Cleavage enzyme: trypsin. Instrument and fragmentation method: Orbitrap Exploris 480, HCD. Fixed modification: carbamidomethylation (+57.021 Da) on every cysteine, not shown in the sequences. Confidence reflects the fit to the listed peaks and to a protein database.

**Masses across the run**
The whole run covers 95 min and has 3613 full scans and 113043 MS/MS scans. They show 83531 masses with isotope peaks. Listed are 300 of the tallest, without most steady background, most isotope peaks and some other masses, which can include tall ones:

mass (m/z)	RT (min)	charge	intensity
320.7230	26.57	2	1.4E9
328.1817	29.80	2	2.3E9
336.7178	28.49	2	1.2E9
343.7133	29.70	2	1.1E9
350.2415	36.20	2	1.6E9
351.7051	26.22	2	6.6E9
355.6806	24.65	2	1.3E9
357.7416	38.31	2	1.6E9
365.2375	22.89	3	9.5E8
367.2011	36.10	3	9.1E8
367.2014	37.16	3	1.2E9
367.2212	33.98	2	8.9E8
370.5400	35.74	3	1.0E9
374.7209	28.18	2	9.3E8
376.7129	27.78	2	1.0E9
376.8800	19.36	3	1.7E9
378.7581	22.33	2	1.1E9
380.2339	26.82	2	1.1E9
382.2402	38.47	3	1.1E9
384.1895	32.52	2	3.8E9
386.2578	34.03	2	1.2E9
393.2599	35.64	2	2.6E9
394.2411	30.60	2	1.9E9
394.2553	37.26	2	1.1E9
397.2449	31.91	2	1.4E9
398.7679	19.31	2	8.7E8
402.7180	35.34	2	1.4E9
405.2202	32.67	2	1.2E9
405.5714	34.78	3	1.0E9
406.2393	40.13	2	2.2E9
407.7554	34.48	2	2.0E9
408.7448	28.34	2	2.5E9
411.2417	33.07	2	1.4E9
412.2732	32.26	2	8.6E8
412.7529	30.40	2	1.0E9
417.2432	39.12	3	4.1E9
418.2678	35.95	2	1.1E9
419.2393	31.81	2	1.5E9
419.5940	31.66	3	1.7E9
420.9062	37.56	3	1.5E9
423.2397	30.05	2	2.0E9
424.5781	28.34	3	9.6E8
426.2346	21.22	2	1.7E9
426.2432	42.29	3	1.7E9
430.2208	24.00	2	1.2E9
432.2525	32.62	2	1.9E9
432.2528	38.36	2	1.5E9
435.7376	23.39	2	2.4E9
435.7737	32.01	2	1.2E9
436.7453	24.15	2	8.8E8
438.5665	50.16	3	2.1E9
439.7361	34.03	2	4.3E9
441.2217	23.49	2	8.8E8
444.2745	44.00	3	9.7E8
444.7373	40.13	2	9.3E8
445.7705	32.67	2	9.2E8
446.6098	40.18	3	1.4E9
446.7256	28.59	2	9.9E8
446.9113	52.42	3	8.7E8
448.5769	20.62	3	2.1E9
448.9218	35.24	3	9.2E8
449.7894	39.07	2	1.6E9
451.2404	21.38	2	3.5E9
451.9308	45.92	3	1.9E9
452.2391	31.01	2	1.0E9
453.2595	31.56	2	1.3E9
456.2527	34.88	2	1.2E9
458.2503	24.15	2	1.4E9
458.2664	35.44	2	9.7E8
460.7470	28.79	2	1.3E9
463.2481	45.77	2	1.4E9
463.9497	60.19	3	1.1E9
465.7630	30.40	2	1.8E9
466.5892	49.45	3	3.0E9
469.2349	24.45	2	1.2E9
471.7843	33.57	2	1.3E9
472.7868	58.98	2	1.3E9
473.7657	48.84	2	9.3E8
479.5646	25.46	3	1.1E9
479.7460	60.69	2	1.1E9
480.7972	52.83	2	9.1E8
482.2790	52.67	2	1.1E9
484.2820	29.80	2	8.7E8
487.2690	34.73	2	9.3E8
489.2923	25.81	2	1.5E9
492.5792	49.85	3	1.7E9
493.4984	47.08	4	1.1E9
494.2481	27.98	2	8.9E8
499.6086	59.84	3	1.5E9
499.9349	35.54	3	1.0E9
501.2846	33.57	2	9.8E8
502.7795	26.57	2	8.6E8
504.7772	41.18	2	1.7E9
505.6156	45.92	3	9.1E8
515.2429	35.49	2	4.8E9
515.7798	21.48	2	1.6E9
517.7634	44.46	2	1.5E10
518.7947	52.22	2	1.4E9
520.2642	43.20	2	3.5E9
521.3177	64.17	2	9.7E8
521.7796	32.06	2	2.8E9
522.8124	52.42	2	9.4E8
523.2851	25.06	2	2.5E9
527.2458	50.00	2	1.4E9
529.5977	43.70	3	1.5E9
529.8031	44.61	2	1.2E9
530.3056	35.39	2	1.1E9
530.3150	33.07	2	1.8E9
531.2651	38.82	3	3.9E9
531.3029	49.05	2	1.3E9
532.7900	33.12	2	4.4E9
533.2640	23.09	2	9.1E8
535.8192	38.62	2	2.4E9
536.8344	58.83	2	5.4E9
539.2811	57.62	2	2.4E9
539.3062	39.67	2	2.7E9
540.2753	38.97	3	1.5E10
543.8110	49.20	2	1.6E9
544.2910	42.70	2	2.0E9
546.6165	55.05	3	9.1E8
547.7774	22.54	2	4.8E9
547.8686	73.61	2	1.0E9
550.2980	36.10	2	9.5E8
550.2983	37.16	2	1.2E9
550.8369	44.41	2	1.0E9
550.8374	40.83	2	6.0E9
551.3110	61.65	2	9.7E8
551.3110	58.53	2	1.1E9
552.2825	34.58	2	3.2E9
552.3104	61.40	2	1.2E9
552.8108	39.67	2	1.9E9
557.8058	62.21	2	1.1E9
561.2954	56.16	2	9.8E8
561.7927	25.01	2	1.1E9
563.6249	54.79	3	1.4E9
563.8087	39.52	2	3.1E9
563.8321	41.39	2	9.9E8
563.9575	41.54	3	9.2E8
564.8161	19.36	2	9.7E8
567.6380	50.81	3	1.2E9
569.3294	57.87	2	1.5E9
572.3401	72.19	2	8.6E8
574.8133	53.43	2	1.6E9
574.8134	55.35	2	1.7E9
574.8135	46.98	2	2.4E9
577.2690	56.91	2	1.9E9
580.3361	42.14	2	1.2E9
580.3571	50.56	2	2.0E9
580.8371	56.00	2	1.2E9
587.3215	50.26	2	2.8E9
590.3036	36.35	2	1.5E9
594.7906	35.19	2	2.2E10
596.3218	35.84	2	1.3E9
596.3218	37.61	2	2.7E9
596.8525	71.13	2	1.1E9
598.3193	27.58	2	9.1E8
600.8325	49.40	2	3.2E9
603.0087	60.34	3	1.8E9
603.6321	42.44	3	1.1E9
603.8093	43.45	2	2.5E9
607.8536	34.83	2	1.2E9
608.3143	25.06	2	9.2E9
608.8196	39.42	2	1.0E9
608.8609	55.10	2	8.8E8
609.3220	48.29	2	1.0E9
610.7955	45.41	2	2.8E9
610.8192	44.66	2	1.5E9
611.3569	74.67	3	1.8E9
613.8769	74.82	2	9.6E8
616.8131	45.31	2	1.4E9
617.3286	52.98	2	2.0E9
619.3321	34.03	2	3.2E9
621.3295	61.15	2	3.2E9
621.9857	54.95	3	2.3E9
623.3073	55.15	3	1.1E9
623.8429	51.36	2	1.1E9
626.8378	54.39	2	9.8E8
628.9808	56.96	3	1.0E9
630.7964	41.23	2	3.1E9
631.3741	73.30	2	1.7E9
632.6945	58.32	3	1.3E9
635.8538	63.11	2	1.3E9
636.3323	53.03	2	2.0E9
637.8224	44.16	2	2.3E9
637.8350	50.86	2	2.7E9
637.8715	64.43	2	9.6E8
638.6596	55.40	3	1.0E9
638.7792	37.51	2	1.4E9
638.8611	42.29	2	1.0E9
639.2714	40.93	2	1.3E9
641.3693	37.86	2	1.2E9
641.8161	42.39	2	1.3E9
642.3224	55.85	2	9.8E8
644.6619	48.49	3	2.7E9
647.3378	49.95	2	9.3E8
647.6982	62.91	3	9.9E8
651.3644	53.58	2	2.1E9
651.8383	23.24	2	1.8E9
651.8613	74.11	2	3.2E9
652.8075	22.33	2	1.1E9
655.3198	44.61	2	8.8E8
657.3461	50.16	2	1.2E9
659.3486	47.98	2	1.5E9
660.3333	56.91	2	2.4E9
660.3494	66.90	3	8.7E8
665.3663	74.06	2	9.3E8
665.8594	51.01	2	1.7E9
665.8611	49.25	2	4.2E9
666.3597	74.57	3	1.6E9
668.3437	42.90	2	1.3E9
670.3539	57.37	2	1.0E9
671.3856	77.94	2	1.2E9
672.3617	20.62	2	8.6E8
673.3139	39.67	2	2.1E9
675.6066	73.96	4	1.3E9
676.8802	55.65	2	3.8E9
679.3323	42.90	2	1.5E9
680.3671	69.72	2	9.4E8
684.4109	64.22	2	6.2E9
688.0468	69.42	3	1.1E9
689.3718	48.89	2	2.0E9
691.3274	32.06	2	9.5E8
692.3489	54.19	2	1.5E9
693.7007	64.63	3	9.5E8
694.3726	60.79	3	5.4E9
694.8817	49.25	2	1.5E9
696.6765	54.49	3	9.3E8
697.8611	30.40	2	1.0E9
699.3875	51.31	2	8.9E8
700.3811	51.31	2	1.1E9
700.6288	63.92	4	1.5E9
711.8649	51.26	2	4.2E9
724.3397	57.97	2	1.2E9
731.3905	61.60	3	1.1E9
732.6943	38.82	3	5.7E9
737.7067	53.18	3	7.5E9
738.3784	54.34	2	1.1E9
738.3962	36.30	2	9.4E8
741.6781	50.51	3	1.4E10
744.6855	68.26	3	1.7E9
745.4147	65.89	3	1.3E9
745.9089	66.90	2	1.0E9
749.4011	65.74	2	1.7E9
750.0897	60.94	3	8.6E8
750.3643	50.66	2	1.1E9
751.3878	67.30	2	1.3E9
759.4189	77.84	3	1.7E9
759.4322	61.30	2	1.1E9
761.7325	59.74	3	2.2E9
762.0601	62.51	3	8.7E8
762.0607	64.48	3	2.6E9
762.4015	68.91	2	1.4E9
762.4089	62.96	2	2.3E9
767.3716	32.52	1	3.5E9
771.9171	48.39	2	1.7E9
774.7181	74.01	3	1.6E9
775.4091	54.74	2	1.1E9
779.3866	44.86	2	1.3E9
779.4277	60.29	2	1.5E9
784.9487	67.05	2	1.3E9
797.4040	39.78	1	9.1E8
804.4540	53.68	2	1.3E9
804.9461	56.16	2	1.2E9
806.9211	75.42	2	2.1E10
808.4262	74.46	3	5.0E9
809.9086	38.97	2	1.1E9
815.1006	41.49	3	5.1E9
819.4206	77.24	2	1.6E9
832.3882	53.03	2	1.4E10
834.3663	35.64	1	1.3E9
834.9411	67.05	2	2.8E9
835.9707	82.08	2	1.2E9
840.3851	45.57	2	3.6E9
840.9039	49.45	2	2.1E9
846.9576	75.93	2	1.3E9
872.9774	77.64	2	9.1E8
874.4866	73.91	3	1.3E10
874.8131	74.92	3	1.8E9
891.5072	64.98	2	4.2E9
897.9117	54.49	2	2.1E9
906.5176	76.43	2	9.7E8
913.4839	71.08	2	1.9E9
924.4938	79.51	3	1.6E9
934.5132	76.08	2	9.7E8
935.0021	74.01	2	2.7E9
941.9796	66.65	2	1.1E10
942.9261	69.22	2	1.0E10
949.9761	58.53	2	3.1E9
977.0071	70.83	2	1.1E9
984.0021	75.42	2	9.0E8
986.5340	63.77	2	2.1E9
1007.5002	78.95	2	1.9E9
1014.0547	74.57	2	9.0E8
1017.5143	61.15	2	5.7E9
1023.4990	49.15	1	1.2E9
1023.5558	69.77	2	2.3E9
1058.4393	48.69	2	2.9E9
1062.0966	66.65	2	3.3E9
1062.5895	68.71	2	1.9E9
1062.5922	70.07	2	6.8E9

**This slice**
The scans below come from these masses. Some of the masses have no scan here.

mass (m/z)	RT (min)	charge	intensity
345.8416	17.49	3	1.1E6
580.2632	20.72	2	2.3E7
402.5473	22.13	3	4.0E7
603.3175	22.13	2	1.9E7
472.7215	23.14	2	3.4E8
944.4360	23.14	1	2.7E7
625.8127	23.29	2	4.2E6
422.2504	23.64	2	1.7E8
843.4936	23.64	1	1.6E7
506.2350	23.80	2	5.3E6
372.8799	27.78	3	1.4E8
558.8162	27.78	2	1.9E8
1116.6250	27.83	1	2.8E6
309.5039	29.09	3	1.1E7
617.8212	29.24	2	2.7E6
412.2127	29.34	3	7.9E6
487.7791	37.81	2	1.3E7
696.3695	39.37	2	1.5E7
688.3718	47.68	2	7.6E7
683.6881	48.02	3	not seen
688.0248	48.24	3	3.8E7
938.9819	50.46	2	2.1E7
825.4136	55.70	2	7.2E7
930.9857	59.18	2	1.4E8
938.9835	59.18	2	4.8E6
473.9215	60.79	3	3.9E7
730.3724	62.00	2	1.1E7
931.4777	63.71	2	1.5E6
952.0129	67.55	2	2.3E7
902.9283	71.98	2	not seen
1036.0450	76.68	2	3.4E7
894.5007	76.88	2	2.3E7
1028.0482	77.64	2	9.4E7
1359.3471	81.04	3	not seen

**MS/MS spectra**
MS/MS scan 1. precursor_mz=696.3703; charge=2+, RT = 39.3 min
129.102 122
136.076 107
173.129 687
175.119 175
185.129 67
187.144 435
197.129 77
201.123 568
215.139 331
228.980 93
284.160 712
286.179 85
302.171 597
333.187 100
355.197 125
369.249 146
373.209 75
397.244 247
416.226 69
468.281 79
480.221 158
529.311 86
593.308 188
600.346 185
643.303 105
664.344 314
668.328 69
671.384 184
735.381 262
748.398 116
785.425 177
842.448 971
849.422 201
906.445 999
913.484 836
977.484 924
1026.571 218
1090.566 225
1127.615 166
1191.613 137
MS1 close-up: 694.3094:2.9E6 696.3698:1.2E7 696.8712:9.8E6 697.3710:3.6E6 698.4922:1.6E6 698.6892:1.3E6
Shortlist:
  SLTLAGNAAIM[+15.9949]ASR, probability 99%
Ions assigned:
y1	175.119
y3	333.187
y4	480.221
y5	593.308
y6	664.344
y7	735.381
y8	849.422
y9	906.445
y10	977.484
y11	1090.566
y12	1191.613
b2	201.123
b3	302.171
y4-CH4SO	416.226
y5-CH4SO	529.311
y6-CH4SO	600.346
y7-CH4SO	671.384
y8-CH4SO	785.425
y9-CH4SO	842.448
y10-CH4SO	913.484
y11-CH4SO	1026.571
y12-CH4SO	1127.615
b3-H2O	284.160
b4-H2O	397.244
b5-H2O	468.281
a2	173.129
LA internal	185.129
LT-CO internal	187.144
LT-H2O internal	197.129
LT internal	215.139
TLA internal	286.179

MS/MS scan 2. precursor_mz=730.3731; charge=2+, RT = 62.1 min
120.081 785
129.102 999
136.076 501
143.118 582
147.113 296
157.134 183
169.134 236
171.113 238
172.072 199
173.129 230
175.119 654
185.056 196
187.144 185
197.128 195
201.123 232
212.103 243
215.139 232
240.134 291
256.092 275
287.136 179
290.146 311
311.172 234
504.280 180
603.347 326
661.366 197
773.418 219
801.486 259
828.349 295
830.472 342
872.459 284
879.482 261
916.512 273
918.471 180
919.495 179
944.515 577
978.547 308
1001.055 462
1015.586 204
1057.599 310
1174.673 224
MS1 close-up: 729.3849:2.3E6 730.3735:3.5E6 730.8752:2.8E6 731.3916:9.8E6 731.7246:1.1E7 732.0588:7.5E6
Shortlist:
  DSAELNNIVESIR, probability 99%
Ions assigned:
y1	175.119
y4	504.280
y5	603.347
y7	830.472
y8	944.515
y9	1057.599
b2-H2O	185.056
b3-H2O	256.092

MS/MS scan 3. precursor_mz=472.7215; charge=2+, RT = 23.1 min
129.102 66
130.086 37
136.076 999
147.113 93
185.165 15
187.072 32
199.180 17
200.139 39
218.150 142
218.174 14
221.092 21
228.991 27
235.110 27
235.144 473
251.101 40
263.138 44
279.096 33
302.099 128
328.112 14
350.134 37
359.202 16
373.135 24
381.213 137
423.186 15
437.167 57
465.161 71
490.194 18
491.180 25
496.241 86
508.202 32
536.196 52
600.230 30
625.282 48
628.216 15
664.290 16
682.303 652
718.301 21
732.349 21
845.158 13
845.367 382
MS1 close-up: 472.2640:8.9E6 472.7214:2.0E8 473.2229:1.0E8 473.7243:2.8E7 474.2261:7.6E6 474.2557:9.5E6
Shortlist:
  VYGEDYAK, probability 99%
Ions assigned:
y1	147.113
y2	218.150
y3	381.213
y4	496.241
y5	625.282
y6	682.303
y7	845.367
y7 2+	423.186
b2	263.138
y1-H2O	129.102
y1-NH3	130.086
y2-H2O	200.139
y6-H2O	664.290
a2	235.144
GE internal	187.072
YG internal	221.092
DY-CO internal	251.101
DY internal	279.096
GED internal	302.099
YGE internal	350.134
YGED internal	465.161
immonium Y	136.076

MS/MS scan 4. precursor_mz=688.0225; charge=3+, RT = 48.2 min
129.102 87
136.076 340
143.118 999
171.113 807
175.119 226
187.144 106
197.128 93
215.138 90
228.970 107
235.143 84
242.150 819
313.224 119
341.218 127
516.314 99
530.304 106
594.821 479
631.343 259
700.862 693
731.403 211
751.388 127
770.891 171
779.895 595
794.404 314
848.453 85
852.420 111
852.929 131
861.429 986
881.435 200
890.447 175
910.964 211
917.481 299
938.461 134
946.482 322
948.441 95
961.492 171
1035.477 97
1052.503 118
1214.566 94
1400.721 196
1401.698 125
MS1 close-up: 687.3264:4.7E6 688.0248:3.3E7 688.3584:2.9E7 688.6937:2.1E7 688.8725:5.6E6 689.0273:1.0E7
Shortlist:
  AVAVYGTPDEK[+14.0157]WGEVVTAR, probability 80%
  AVAVYGTPDE[+14.0157]KWGEVVTAR, probability 5%
  something unlisted, probability 15%
Ions assigned (top candidate):
y1	175.119
y7	731.403
y8	917.481
y9 2+	530.304
y10 2+	594.821
y12	1400.721
y12 2+	700.862
y13 2+	751.388
y14 2+	779.895
y15 2+	861.429
y16 2+	910.964
y17 2+	946.482
b2	171.113
b3	242.150
b4	341.218
y14-H2O 2+	770.891
y15-H2O 2+	852.420
a2	143.118
a4	313.224
immonium Y	136.076
y15-H2O 2+ iso1	852.929

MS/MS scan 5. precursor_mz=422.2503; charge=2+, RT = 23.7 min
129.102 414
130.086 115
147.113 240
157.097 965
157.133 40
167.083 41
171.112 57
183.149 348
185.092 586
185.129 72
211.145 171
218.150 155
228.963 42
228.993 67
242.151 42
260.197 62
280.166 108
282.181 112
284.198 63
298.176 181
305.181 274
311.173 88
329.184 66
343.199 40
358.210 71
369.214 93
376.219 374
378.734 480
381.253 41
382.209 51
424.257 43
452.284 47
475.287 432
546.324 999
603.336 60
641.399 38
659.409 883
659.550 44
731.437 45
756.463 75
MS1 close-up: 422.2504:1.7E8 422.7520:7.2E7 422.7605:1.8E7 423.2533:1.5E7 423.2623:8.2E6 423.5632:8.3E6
Shortlist:
  SPLAVASAK, probability 99%
Ions assigned:
y1	147.113
y2	218.150
y3	305.181
y4	376.219
y5	475.287
y6	546.324
y7	659.409
y8	756.463
y8 2+	378.734
b2	185.092
b3	298.176
b4	369.214
y1-H2O	129.102
y1-NH3	130.086
y4-H2O	358.210
y7-H2O	641.399
b2-H2O	167.083
b3-H2O	280.166
a2	157.097
LA-CO internal	157.133
AV internal	171.112
PL-CO internal	183.149
LA internal	185.129
PL internal	211.145
AVA internal	242.151
PLA internal	282.181
LAV internal	284.198
AVAS internal	329.184
PLAV internal	381.253
PLAVA internal	452.284

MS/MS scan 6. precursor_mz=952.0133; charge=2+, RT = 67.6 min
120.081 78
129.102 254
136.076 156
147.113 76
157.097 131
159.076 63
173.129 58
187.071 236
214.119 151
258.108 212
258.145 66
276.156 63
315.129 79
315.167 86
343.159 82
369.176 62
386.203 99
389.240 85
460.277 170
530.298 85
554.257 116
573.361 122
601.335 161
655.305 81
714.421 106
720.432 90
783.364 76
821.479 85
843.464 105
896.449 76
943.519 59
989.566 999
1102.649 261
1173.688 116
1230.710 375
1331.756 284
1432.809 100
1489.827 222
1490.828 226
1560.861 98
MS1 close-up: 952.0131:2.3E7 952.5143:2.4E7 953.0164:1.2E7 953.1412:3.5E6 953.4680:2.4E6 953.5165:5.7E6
Shortlist:
  GVGEAGTTGALPATFIALEK, probability 99%
Ions assigned:
y1	147.113
y2	276.156
y3	389.240
y4	460.277
y5	573.361
y6	720.432
y7	821.479
y9	989.566
y10	1102.649
y11	1173.688
y12	1230.710
y13	1331.756
y14	1432.809
y15	1489.827
y16	1560.861
b2	157.097
b3	214.119
b4	343.159
y2-H2O	258.145
b7-H2O	554.257
b8-H2O	655.305
b10-H2O	783.364
b11-H2O	896.449
a2	129.102
a4	315.167
GT internal	159.076
GE internal	187.071
GEA internal	258.108
GEAG internal	315.129
PATFI internal	530.298
PATFIA internal	601.335
immonium F	120.081
y15 iso1	1490.828

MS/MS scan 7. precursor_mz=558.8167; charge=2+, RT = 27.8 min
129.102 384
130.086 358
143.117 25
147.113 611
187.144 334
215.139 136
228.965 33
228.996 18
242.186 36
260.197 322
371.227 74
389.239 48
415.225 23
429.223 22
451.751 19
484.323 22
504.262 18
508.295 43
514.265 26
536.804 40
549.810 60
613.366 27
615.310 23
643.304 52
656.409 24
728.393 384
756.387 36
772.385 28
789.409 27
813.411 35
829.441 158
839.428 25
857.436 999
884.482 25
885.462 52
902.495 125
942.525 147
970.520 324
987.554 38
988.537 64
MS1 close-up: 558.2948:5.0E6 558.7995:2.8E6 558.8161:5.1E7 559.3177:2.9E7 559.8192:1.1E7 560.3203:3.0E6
Shortlist:
  TLLREDELK, probability 99%
Ions assigned:
y1	147.113
y2	260.197
y3	389.239
y4	504.262
y6	789.409
y7	902.495
y7 2+	451.751
y8 2+	508.295
b2	215.139
b4	484.323
b5	613.366
b6	728.393
b7	857.436
b7 2+	429.223
b8	970.520
y1-H2O	129.102
y1-NH3	130.086
y2-H2O	242.186
y3-H2O	371.227
y6-NH3	772.385
y7-H2O	884.482
y7-NH3	885.462
b7-H2O	839.428
a2	187.144
a7	829.441
a8	942.525
p-H2O 2+	549.810
LRED internal	514.265

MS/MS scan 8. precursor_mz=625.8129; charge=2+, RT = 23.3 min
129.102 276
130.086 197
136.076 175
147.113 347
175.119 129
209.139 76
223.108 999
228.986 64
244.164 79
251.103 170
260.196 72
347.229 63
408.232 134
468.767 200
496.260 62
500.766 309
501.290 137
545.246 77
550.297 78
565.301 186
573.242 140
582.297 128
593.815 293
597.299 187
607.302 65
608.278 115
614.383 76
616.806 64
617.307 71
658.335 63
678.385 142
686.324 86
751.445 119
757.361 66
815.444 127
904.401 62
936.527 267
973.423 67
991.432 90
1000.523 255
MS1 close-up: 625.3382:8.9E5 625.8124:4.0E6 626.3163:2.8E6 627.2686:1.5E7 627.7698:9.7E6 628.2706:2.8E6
Shortlist:
  SYGGAHIAM[+15.9949]SIK, probability 99%
Ions assigned:
y1	147.113
y2	260.196
y3	347.229
y5	565.301
y6	678.385
y7	815.444
y10	1000.523
y10 2+	500.766
y11 2+	582.297
b2	251.103
b6	573.242
b7	686.324
b8	757.361
b9	904.401
b10	991.432
y1-H2O	129.102
y1-NH3	130.086
y6-CH4SO	614.383
y7-CH4SO	751.445
y10-CH4SO	936.527
y10-CH4SO 2+	468.767
y11-CH4SO 2+	550.297
b10-H2O	973.423
a2	223.108
a6	545.246
a7	658.335
p-CH4SO 2+	593.815
p-H2O 2+	616.806
immonium Y	136.076
p-H2O 2+ iso1	617.307

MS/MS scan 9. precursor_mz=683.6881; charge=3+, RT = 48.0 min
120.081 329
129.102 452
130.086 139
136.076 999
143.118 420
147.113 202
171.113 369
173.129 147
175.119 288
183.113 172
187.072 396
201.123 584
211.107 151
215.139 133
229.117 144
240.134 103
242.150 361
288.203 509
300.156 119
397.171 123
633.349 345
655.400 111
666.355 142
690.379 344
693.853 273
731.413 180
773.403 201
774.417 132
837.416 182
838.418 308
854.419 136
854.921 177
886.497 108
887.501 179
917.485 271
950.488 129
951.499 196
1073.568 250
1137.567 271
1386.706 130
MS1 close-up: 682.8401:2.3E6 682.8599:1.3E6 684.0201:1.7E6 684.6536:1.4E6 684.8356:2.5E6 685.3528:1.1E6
Shortlist:
  AVAVYGTPDEKWGEVVTAR via the M+1 peak, probability 90%
Ions assigned:
y1	175.119
y7	731.413
y8	917.485
y12	1386.706
y12 2+	693.853
y15 2+	854.419
b2	171.113
b3	242.150
a2	143.118
immonium Y	136.076
y15 2+ iso1	854.921

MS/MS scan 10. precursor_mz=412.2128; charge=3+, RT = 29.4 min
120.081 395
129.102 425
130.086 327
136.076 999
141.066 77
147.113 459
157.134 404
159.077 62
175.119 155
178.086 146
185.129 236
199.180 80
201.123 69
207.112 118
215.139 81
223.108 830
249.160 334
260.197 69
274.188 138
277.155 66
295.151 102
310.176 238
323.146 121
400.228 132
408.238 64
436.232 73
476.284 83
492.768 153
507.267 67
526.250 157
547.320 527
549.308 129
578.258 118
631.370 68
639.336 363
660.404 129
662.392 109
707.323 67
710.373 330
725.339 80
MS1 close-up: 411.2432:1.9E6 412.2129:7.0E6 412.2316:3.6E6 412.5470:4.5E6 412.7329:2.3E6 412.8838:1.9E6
Relative to scan 8, the neutral mass is about 15.99 Da lighter. The peaks in common include scan 8's y1 and y2. Moved by the same mass, divided by the ion's charge: scan 8's y5 to 549.308, y6 to 662.392, y10 2+ to 492.768.
Shortlist:
  SYGGAHIAMSIK, probability 99%
Ions assigned:
y1	147.113
y2	260.197
y5	549.308
y6	662.392
y7 2+	400.228
y10 2+	492.768
y1-H2O	129.102
y1-NH3	130.086
a2	223.108
GGAH internal	323.146
immonium Y	136.076

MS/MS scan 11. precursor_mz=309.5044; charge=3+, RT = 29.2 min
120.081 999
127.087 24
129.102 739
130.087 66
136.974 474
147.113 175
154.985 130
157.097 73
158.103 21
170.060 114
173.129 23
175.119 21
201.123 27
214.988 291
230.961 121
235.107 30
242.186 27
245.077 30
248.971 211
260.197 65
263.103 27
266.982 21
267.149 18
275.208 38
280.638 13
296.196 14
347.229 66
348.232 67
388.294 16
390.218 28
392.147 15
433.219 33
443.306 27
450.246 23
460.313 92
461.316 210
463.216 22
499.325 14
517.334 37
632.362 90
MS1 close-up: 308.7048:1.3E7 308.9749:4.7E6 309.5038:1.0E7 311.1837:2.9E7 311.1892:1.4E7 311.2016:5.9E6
Shortlist:
  FFDELKK, probability 99%
Ions assigned:
y1	147.113
y2	275.208
y3	388.294
y4	517.334
y5	632.362
y6 2+	390.218
y1-H2O	129.102
y1-NH3	130.087
y4-H2O	499.325
a2	267.149
FDE internal	392.147
immonium F	120.081

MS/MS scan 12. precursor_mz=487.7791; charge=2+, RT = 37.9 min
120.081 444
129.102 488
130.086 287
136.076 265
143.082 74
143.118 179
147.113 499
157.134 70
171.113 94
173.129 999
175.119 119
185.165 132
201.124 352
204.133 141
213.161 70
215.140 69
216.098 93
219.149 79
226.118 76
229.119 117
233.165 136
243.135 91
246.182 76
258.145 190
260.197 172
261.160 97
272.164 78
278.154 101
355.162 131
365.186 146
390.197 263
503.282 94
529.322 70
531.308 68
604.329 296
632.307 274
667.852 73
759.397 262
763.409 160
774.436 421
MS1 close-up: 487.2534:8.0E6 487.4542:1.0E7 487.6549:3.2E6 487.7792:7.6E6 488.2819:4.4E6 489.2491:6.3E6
Shortlist:
  SLGITIGEGK, probability 99%
Ions assigned:
y1	147.113
y2	204.133
y4	390.197
y5	503.282
y6	604.329
y8	774.436
b2	201.124
b3	258.145
y1-H2O	129.102
y1-NH3	130.086
a2	173.129
LG-CO internal	143.118
LG internal	171.113
IT internal	215.140

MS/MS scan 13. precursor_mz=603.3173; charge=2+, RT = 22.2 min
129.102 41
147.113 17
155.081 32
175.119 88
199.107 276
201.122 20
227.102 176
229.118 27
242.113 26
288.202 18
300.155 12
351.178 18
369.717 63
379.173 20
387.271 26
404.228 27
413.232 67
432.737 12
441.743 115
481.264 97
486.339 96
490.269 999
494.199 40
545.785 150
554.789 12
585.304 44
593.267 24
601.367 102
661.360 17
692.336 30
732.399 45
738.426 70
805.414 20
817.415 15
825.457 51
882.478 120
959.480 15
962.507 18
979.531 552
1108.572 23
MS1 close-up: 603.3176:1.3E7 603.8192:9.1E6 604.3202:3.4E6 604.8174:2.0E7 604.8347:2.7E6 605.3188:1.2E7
Shortlist:
  PEPGSHDVVIR, probability 99%
Ions assigned:
y1	175.119
y2	288.202
y3	387.271
y4	486.339
y5	601.367
y6	738.426
y6 2+	369.717
y7	825.457
y7 2+	413.232
y8	882.478
y8 2+	441.743
y9	979.531
y9 2+	490.269
y10	1108.572
y10 2+	554.789
b2	227.102
y7-H2O 2+	404.228
y8-H2O 2+	432.737
y9-NH3	962.507
y9-H2O 2+	481.264
y10-H2O 2+	545.785
a2	199.107
PG internal	155.081
PGS internal	242.113
PGSH internal	379.173
PGSHD internal	494.199
PGSHDV internal	593.267

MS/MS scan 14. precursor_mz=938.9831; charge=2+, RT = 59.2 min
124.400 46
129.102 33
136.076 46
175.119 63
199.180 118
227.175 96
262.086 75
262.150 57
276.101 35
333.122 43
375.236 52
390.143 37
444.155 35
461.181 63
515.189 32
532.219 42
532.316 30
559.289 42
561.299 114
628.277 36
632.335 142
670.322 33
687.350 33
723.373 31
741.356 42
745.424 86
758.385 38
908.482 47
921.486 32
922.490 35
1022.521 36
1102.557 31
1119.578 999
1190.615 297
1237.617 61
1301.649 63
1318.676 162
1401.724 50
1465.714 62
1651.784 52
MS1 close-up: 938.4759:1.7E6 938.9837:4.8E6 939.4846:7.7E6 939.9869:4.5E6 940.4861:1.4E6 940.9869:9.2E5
Shortlist:
  ILANM[+15.9949]QAPNYLAGEISR, probability 99%
Ions assigned:
y1	175.119
y2	262.150
y3	375.236
y5	561.299
y6	632.335
y7	745.424
y8	908.482
y9	1022.521
y10	1119.578
y11	1190.615
y12	1318.676
y13	1465.714
b2	227.175
b5	559.289
b6	687.350
b7	758.385
y10-NH3	1102.557
y12-NH3	1301.649
b6-NH3	670.322
b7-NH3	741.356
a2	199.180
NM[+15.9949] internal	262.086
M[+15.9949]Q internal	276.101
ANM[+15.9949] internal	333.122
NM[+15.9949]Q internal	390.143
ANM[+15.9949]Q internal	461.181
immonium Y	136.076

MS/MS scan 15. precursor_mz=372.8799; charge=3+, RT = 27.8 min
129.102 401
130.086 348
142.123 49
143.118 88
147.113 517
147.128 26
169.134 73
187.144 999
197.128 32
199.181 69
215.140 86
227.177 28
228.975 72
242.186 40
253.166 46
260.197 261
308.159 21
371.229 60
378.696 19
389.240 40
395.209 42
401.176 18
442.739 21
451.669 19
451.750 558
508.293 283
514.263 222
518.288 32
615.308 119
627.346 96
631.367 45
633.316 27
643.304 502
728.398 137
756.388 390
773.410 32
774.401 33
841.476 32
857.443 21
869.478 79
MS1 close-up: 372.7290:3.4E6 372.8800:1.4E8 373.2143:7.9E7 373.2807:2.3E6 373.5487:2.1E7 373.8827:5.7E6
The same neutral mass as scan 7, at another charge and at about the same time. The peaks in common include scan 7's b2, b6, b7, y1, y2, y3, y7 2+ and y8 2+.
Shortlist:
  TLLREDELK, probability 99%
Ions assigned:
y1	147.113
y2	260.197
y3	389.240
y5	633.316
y6 2+	395.209
y7 2+	451.750
y8 2+	508.293
b2	215.140
b6	728.398
b7	857.443
y1-H2O	129.102
y1-NH3	130.086
y2-H2O	242.186
y3-H2O	371.229
y5-H2O	615.308
b2-H2O	197.128
a2	187.144
LL-CO internal	199.181
LL internal	227.177
RED internal	401.176
LRED internal	514.263

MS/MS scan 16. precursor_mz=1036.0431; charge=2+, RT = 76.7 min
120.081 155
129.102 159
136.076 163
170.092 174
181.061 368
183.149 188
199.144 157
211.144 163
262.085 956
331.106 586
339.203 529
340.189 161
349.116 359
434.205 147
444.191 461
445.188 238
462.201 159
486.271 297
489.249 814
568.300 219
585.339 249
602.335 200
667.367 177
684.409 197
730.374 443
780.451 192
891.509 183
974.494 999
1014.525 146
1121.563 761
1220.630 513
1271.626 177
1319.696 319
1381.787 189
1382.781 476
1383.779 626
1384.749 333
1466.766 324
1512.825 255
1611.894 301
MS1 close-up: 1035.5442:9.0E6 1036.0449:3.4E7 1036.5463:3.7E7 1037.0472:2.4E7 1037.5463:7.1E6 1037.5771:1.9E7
Shortlist:
  NM[+15.9949]SIAE[+14.0157]PEIID[+14.0157]VLLPNMK, probability 15%
  NM[+15.9949]SIAEPE[+14.0157]IID[+14.0157]VLLPNMK, probability 15%
  NM[+15.9949]SIAE[+14.0157]PE[+14.0157]IIDVLLPNMK, probability 5%
  something unlisted, probability 65%
Ions assigned (top candidate):
y4	489.249
y5	602.335
b2	262.085
b3	349.116
b4	462.201
y1-H2O	129.102
b3-H2O	331.106
b4-H2O	444.191
a4	434.205
PEI internal	340.189

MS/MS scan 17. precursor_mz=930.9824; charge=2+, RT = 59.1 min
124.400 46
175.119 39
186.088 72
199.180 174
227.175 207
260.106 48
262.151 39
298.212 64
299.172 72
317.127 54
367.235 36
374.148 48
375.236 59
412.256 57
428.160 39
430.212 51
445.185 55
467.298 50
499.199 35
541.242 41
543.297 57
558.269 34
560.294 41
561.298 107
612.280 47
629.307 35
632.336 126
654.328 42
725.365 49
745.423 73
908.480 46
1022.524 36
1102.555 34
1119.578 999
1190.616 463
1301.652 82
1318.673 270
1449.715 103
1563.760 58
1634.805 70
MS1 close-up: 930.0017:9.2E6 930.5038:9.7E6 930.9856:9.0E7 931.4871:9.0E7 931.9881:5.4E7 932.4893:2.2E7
Compared with scan 14, this peptide measures about 16.00 Da lighter. Recurring here: that scan's y5, y6, y7, y8, y9, y10, y11 and y12. Moved by the same mass: that scan's b5 to 543.297, y13 to 1449.715.
Shortlist:
  ILANMQAPNYLAGEISR, probability 99%
Ions assigned:
y1	175.119
y2	262.151
y3	375.236
y5	561.298
y6	632.336
y7	745.423
y8	908.480
y9	1022.524
y10	1119.578
y10 2+	560.294
y11	1190.616
y12	1318.673
y13	1449.715
y13 2+	725.365
y14	1563.760
y15	1634.805
b2	227.175
b3	298.212
b4	412.256
b5	543.297
y10-NH3	1102.555
y12-NH3	1301.652
b6-NH3	654.328
a2	199.180
AN internal	186.088
MQ internal	260.106
LAN internal	299.172
ANM internal	317.127
NMQ internal	374.148
LANM internal	430.212
ANMQ internal	445.185

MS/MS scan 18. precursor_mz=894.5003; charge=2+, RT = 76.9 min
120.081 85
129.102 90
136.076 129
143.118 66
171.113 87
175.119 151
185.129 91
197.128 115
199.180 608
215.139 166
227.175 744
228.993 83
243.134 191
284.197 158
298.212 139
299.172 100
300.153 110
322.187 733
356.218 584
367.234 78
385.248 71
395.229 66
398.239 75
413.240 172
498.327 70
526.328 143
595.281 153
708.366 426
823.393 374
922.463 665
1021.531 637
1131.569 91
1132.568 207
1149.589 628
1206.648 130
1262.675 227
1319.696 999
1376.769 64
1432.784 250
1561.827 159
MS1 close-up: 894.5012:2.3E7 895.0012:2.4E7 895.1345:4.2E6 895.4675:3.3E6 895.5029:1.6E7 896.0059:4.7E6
Shortlist:
  LLEIGLQVVDLSADFR, probability 99%
Ions assigned:
y1	175.119
y2	322.187
y5	595.281
y6	708.366
y7	823.393
y8	922.463
y9	1021.531
y10	1149.589
y11	1262.675
y12	1319.696
y13	1432.784
y14	1561.827
b2	227.175
b3	356.218
b5	526.328
y10-H2O	1131.569
y10-NH3	1132.568
a2	199.180
a5	498.327
IG-CO internal	143.118
IG internal	171.113
LE-CO internal	215.139
LE internal	243.134
IGL internal	284.197
GLQ internal	299.172
EIG internal	300.153
GLQV internal	398.239
LEIG internal	413.240
immonium F	120.081

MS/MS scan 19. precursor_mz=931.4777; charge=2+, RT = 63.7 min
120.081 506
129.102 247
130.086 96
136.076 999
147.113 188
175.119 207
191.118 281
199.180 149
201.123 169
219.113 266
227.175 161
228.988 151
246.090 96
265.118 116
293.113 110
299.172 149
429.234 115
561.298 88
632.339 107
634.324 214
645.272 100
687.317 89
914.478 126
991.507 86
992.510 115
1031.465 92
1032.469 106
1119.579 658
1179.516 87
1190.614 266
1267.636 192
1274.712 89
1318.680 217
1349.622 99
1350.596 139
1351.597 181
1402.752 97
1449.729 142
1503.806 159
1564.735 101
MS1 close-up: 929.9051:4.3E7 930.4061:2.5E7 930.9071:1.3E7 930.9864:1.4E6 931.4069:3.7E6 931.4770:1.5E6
Against scan 17, the neutral mass is about 0.99 Da heavier. Shared peaks include scan 17's b2, y1, y5, y6, y10, y11, y12 and y13. Shifted by that mass: scan 17's y14 to 1564.735.
Shortlist:
  ILAN[+0.9840]MQAPNYLAGEISR, probability 98%
Ions assigned:
y1	175.119
y5	561.298
y6	632.339
y10	1119.579
y11	1190.614
y12	1318.680
y13	1449.729
y14	1564.735
b2	227.175
a2	199.180
IS internal	201.123
immonium Y	136.076

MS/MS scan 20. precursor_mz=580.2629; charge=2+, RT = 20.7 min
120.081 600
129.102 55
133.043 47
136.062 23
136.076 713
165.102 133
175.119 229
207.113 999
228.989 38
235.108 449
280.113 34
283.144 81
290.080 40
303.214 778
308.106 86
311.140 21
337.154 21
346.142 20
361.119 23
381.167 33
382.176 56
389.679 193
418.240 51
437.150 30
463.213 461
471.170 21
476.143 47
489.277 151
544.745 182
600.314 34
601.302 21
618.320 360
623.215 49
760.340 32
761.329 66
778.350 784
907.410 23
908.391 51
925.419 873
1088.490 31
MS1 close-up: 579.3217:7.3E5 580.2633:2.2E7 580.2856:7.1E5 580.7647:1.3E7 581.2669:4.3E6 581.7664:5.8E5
Shortlist:
  AYFCEADKR, probability 99%
Ions assigned:
y1	175.119
y2	303.214
y3	418.240
y4	489.277
y5	618.320
y6	778.350
y6 2+	389.679
y7	925.419
y7 2+	463.213
y8	1088.490
y8 2+	544.745
b2	235.108
b3	382.176
y5-H2O	600.314
y6-H2O	760.340
y6-NH3	761.329
y6-NH3 2+	381.167
y7-H2O	907.410
y7-NH3	908.391
a2	207.113
FC-CO internal	280.113
YF-CO internal	283.144
CE internal	290.080
FC internal	308.106
YF internal	311.140
CEA internal	361.119
FCE internal	437.150
YFC internal	471.170
CEAD internal	476.143
immonium F	120.081
immonium C(cam)	133.043
immonium Y	136.076

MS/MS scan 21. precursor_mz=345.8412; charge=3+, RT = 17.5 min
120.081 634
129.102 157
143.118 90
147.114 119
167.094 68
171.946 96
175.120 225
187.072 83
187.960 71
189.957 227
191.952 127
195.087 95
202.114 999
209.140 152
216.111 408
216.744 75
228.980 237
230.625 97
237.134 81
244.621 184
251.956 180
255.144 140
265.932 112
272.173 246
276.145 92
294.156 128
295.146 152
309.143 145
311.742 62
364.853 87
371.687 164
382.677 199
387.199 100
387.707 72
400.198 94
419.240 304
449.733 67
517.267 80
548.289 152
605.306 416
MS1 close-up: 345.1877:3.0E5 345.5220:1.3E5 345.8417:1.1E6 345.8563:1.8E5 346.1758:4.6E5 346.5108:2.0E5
Shortlist:
  HVGHGEFPR, probability 99%
Ions assigned:
y1	175.120
y2	272.173
y3	419.240
y4	548.289
y5	605.306
y6 2+	371.687
y7 2+	400.198
y8 2+	449.733
b2	237.134
b3	294.156
b4 2+	216.111
b5 2+	244.621
b6 2+	309.143
b7 2+	382.677
y2-NH3	255.144
b3-H2O	276.145
a2	209.140
GH-CO internal	167.094
GE internal	187.072
GH internal	195.087
immonium F	120.081

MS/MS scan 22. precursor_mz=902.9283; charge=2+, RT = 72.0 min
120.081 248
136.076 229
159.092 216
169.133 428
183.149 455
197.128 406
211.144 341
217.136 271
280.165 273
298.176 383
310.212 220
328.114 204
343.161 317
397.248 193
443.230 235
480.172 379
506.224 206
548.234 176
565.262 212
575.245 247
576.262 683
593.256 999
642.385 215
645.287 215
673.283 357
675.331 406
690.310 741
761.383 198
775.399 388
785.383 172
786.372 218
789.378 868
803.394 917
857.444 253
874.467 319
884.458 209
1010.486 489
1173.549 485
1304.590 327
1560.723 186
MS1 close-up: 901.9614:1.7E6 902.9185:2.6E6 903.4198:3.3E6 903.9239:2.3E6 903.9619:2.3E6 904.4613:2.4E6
Shortlist:
  IMANAMYGYMGWLGAR, probability 65%
  something unlisted, probability 35%
Ions assigned:
y9	1010.486
y10	1173.549
y11	1304.590
y14	1560.723
a2	217.136
immonium Y	136.076
immonium W	159.092

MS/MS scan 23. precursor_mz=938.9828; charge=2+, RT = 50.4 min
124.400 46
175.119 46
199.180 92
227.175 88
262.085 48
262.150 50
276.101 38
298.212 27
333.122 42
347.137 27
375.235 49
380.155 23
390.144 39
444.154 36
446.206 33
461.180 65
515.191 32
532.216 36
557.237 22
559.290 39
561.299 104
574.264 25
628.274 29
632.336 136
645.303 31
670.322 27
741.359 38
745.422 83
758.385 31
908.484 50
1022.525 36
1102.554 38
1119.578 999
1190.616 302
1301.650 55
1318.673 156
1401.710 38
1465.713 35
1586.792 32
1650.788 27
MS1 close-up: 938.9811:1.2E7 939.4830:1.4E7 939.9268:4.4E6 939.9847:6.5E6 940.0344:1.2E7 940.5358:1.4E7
The same precursor as scan 14, but 9 min earlier. Shared peaks include scan 14's y6, y7, y8, y9, y10, y11, y12 and y13.
Shortlist:
  ILANM[+15.9949]QAPNYLAGEISR, probability 99%
Ions assigned:
y1	175.119
y2	262.150
y3	375.235
y5	561.299
y6	632.336
y7	745.422
y8	908.484
y9	1022.525
y10	1119.578
y11	1190.616
y12	1318.673
y13	1465.713
y15	1650.788
b2	227.175
b3	298.212
b5	559.290
b7	758.385
y10-NH3	1102.554
y12-NH3	1301.650
y13-CH4SO	1401.710
y15-CH4SO	1586.792
b6-NH3	670.322
b7-NH3	741.359
a2	199.180
NM[+15.9949] internal	262.085
M[+15.9949]Q internal	276.101
ANM[+15.9949] internal	333.122
M[+15.9949]QA internal	347.137
NM[+15.9949]Q internal	390.144
LANM[+15.9949] internal	446.206
ANM[+15.9949]Q internal	461.180

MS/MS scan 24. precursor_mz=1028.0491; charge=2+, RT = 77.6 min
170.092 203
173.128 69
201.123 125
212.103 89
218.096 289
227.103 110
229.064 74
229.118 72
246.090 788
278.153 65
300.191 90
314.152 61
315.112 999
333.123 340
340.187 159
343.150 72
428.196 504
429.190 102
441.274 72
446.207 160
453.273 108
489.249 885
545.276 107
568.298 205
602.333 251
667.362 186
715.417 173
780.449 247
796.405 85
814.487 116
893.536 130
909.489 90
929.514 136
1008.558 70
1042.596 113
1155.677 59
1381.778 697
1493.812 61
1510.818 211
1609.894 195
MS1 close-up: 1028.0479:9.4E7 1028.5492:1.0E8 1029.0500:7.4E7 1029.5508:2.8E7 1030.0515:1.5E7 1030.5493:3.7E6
Shortlist:
  NMSIAE[+14.0157]PE[+14.0157]IIDVLLPNMK, probability 85%
  something unlisted, probability 15%
Ions assigned:
y2	278.153
y4	489.249
y5	602.333
y6	715.417
y7	814.487
y8	929.514
y9	1042.596
y10	1155.677
y14	1609.894
b2	246.090
b3	333.123
b4	446.207
b2-NH3	229.064
b3-H2O	315.112
b4-H2O	428.196
a2	218.096
SI-CO internal	173.128
SI internal	201.123
PN internal	212.103
ID internal	229.118
IIDV internal	441.274

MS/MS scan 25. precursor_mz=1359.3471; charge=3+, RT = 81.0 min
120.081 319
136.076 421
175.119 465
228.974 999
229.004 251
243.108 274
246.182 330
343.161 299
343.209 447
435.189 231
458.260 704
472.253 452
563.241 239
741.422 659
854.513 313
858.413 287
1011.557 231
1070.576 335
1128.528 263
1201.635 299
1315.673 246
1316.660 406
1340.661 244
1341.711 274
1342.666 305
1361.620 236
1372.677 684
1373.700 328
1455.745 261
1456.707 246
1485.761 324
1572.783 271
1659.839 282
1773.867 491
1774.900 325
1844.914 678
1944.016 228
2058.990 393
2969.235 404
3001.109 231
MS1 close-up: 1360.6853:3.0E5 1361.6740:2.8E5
Shortlist: no peptide assigned

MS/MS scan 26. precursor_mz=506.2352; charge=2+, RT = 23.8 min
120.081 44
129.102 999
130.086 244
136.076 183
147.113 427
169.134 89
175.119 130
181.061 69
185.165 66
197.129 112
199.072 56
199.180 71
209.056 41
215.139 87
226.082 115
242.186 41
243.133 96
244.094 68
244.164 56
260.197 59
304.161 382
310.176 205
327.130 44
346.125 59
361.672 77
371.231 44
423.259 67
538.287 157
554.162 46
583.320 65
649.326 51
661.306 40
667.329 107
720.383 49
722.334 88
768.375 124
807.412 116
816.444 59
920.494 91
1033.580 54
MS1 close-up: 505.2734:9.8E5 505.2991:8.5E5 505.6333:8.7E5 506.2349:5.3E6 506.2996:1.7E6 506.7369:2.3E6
Shortlist:
  ENTEDLYK, probability 99%
Ions assigned:
y1	147.113
y2	310.176
y3	423.259
y4	538.287
y5	667.329
y6	768.375
b2	244.094
y1-H2O	129.102
y1-NH3	130.086
y5-H2O	649.326
b2-H2O	226.082
b3-H2O	327.130
TED internal	346.125
immonium Y	136.076

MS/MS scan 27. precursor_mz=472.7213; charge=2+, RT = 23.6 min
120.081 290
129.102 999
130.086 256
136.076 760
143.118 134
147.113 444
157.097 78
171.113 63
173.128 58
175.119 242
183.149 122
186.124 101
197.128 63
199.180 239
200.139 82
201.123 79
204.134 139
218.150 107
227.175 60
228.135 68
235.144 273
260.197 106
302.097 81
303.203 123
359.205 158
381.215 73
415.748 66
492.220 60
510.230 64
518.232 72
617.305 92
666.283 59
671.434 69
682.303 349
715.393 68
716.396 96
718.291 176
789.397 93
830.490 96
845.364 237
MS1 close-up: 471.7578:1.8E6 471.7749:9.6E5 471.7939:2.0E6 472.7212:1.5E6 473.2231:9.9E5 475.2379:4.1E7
Same precursor as scan 3. Recurring here: scan 3's y1, y2, y3, y6 and y7.
Shortlist:
  VYGEDYAK, probability 99%
Ions assigned:
y1	147.113
y2	218.150
y3	381.215
y6	682.303
y7	845.364
y1-H2O	129.102
y1-NH3	130.086
y2-H2O	200.139
y2-NH3	201.123
a2	235.144
GED internal	302.097
immonium Y	136.076

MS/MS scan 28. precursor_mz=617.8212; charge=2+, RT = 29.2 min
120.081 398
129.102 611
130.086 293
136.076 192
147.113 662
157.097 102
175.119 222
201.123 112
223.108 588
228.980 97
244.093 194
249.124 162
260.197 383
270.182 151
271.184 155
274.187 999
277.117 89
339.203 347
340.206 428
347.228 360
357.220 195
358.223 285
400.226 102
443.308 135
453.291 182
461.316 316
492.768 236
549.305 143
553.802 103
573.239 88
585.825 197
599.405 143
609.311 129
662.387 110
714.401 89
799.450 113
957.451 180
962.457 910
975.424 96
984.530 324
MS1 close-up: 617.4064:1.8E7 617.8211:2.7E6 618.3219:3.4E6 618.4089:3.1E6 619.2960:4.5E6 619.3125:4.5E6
Same neutral mass as scan 10, at another charge and at about the same time. Shared peaks include scan 10's y1, y2, y5, y6, y7 2+ and y10 2+.
Shortlist:
  SYGGAHIAMSIK, probability 90%
Ions assigned:
y1	147.113
y2	260.197
y3	347.228
y5	549.305
y6	662.387
y7	799.450
y7 2+	400.226
y10	984.530
y10 2+	492.768
b6	573.239
b10	975.424
y1-H2O	129.102
y1-NH3	130.086
a2	223.108
immonium Y	136.076

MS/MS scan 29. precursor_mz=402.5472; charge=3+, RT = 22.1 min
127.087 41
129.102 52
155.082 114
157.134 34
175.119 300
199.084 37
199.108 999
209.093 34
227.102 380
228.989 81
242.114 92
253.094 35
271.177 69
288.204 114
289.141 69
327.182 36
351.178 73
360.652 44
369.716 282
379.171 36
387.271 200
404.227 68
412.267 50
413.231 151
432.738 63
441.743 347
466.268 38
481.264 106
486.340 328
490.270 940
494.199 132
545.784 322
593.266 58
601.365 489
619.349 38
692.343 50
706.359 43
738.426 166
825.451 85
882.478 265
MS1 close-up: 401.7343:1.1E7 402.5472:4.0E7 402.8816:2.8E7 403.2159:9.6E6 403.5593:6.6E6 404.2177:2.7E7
Same neutral mass as scan 13, in a different charge state and at about the same time. The peaks in common include scan 13's y5, y6, y6 2+, y7, y7 2+, y8, y8 2+ and y9 2+.
Shortlist:
  PEPGSHDVVIR, probability 99%
Ions assigned:
y1	175.119
y2	288.204
y3	387.271
y4	486.340
y5	601.365
y6	738.426
y6 2+	369.716
y7	825.451
y7 2+	413.231
y8	882.478
y8 2+	441.743
y9 2+	490.270
y9 3+	327.182
b2	227.102
b7 2+	360.652
y2-NH3	271.177
y7-H2O 2+	404.227
y8-H2O 2+	432.738
y9-H2O 2+	481.264
y10-H2O 2+	545.784
b2-H2O	209.093
a2	199.108
PG-CO internal	127.087
PG internal	155.082
PGS internal	242.114
HD internal	253.094
PGSH internal	379.171
PGSHD internal	494.199
PGSHDV internal	593.266

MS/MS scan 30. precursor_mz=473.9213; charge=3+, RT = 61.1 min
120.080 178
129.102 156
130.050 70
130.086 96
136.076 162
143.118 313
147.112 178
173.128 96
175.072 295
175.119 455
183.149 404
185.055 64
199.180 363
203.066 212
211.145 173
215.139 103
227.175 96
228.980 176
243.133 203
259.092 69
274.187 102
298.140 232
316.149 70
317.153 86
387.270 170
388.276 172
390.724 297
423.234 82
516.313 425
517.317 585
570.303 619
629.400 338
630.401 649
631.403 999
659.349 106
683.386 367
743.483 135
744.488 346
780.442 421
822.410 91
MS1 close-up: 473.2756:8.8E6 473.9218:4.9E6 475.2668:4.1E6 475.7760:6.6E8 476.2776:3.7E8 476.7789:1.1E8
Shortlist:
  IIEELYHDFLK, probability 90%
Ions assigned:
y1	147.112
y5	659.349
y6	822.410
b2	227.175
y1-H2O	129.102
y1-NH3	130.086
a2	199.180
immonium F	120.080
immonium Y	136.076

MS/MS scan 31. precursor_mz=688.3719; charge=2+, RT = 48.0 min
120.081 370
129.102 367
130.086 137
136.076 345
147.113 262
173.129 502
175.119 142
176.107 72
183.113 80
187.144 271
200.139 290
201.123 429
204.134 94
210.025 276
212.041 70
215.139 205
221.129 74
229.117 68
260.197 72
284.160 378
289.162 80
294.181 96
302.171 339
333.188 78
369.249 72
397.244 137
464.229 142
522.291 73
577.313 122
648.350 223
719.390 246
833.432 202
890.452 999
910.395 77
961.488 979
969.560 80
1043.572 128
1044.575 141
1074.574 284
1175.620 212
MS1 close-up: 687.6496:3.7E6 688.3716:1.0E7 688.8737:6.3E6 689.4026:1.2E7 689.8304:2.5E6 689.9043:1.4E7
Relative to scan 1, the neutral mass is about 16.00 Da lighter. The peaks in common include scan 1's b2, b3, y1 and y3. Shifted by that mass: scan 1's y4 to 464.229, y5 to 577.313, y6 to 648.350, y7 to 719.390, y8 to 833.432.
Shortlist:
  SLTLAGNAAIMASR, probability 99%
Ions assigned:
y1	175.119
y3	333.188
y4	464.229
y5	577.313
y6	648.350
y7	719.390
y8	833.432
y9	890.452
y10	961.488
y11	1074.574
y12	1175.620
b2	201.123
b3	302.171
b2-H2O	183.113
b3-H2O	284.160
b4-H2O	397.244
a2	173.129
LT-CO internal	187.144
LT internal	215.139

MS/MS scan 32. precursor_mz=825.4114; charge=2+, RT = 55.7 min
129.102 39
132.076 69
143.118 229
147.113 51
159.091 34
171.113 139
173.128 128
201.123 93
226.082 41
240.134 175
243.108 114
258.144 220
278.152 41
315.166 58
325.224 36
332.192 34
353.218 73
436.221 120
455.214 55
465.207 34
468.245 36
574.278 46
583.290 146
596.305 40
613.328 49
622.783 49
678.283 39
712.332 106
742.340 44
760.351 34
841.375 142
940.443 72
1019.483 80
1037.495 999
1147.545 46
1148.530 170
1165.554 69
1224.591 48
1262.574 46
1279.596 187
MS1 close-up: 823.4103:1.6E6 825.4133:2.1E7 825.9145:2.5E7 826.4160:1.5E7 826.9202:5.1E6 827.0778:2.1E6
Shortlist:
  GISLNQPVEEFGTMK, probability 99%
Ions assigned:
y1	147.113
y2	278.152
y4	436.221
y5	583.290
y6	712.332
y7	841.375
y8	940.443
y9	1037.495
y10	1165.554
y11	1279.596
b2	171.113
b3	258.144
b6	613.328
y1-H2O	129.102
y9-H2O	1019.483
y10-H2O	1147.545
y10-NH3	1148.530
y10-H2O 2+	574.278
y11-NH3	1262.574
b3-H2O	240.134
b4-H2O	353.218
b5-NH3	468.245
b6-NH3	596.305
a2	143.118
IS-CO internal	173.128
IS internal	201.123
NQ internal	243.108
SLN internal	315.166
PVEE internal	455.214

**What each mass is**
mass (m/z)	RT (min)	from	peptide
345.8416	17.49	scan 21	HVGHGEFPR
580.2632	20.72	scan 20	AYFCEADKR
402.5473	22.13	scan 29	PEPGSHDVVIR
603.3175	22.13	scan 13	PEPGSHDVVIR
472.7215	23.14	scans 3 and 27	VYGEDYAK
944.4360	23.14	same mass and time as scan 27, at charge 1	VYGEDYAK
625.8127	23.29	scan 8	SYGGAHIAM[+15.9949]SIK
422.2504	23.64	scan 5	SPLAVASAK
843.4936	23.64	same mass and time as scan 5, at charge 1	SPLAVASAK
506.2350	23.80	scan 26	ENTEDLYK
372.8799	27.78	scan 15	TLLREDELK
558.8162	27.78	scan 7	TLLREDELK
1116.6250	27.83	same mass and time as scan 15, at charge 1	TLLREDELK
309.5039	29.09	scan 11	FFDELKK
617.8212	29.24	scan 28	SYGGAHIAMSIK
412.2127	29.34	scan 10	SYGGAHIAMSIK
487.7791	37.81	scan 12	SLGITIGEGK
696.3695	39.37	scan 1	SLTLAGNAAIM[+15.9949]ASR
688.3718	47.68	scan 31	SLTLAGNAAIMASR
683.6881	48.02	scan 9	AVAVYGTPDEKWGEVVTAR via the M+1 peak
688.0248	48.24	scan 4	AVAVYGTPDEK[+14.0157]WGEVVTAR (site uncertain)
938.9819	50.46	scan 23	ILANM[+15.9949]QAPNYLAGEISR
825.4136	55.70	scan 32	GISLNQPVEEFGTMK
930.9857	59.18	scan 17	ILANMQAPNYLAGEISR
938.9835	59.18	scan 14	ILANM[+15.9949]QAPNYLAGEISR
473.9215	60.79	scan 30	IIEELYHDFLK
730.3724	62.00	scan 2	DSAELNNIVESIR
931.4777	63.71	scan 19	ILAN[+0.9840]MQAPNYLAGEISR
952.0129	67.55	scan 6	GVGEAGTTGALPATFIALEK
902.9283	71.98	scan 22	IMANAMYGYMGWLGAR (uncertain)
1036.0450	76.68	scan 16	NM[+15.9949]SIAE[+14.0157]PEIID[+14.0157]VLLPNMK (only a guess)
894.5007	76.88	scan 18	LLEIGLQVVDLSADFR
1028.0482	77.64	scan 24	NMSIAE[+14.0157]PE[+14.0157]IIDVLLPNMK
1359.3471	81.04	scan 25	unknown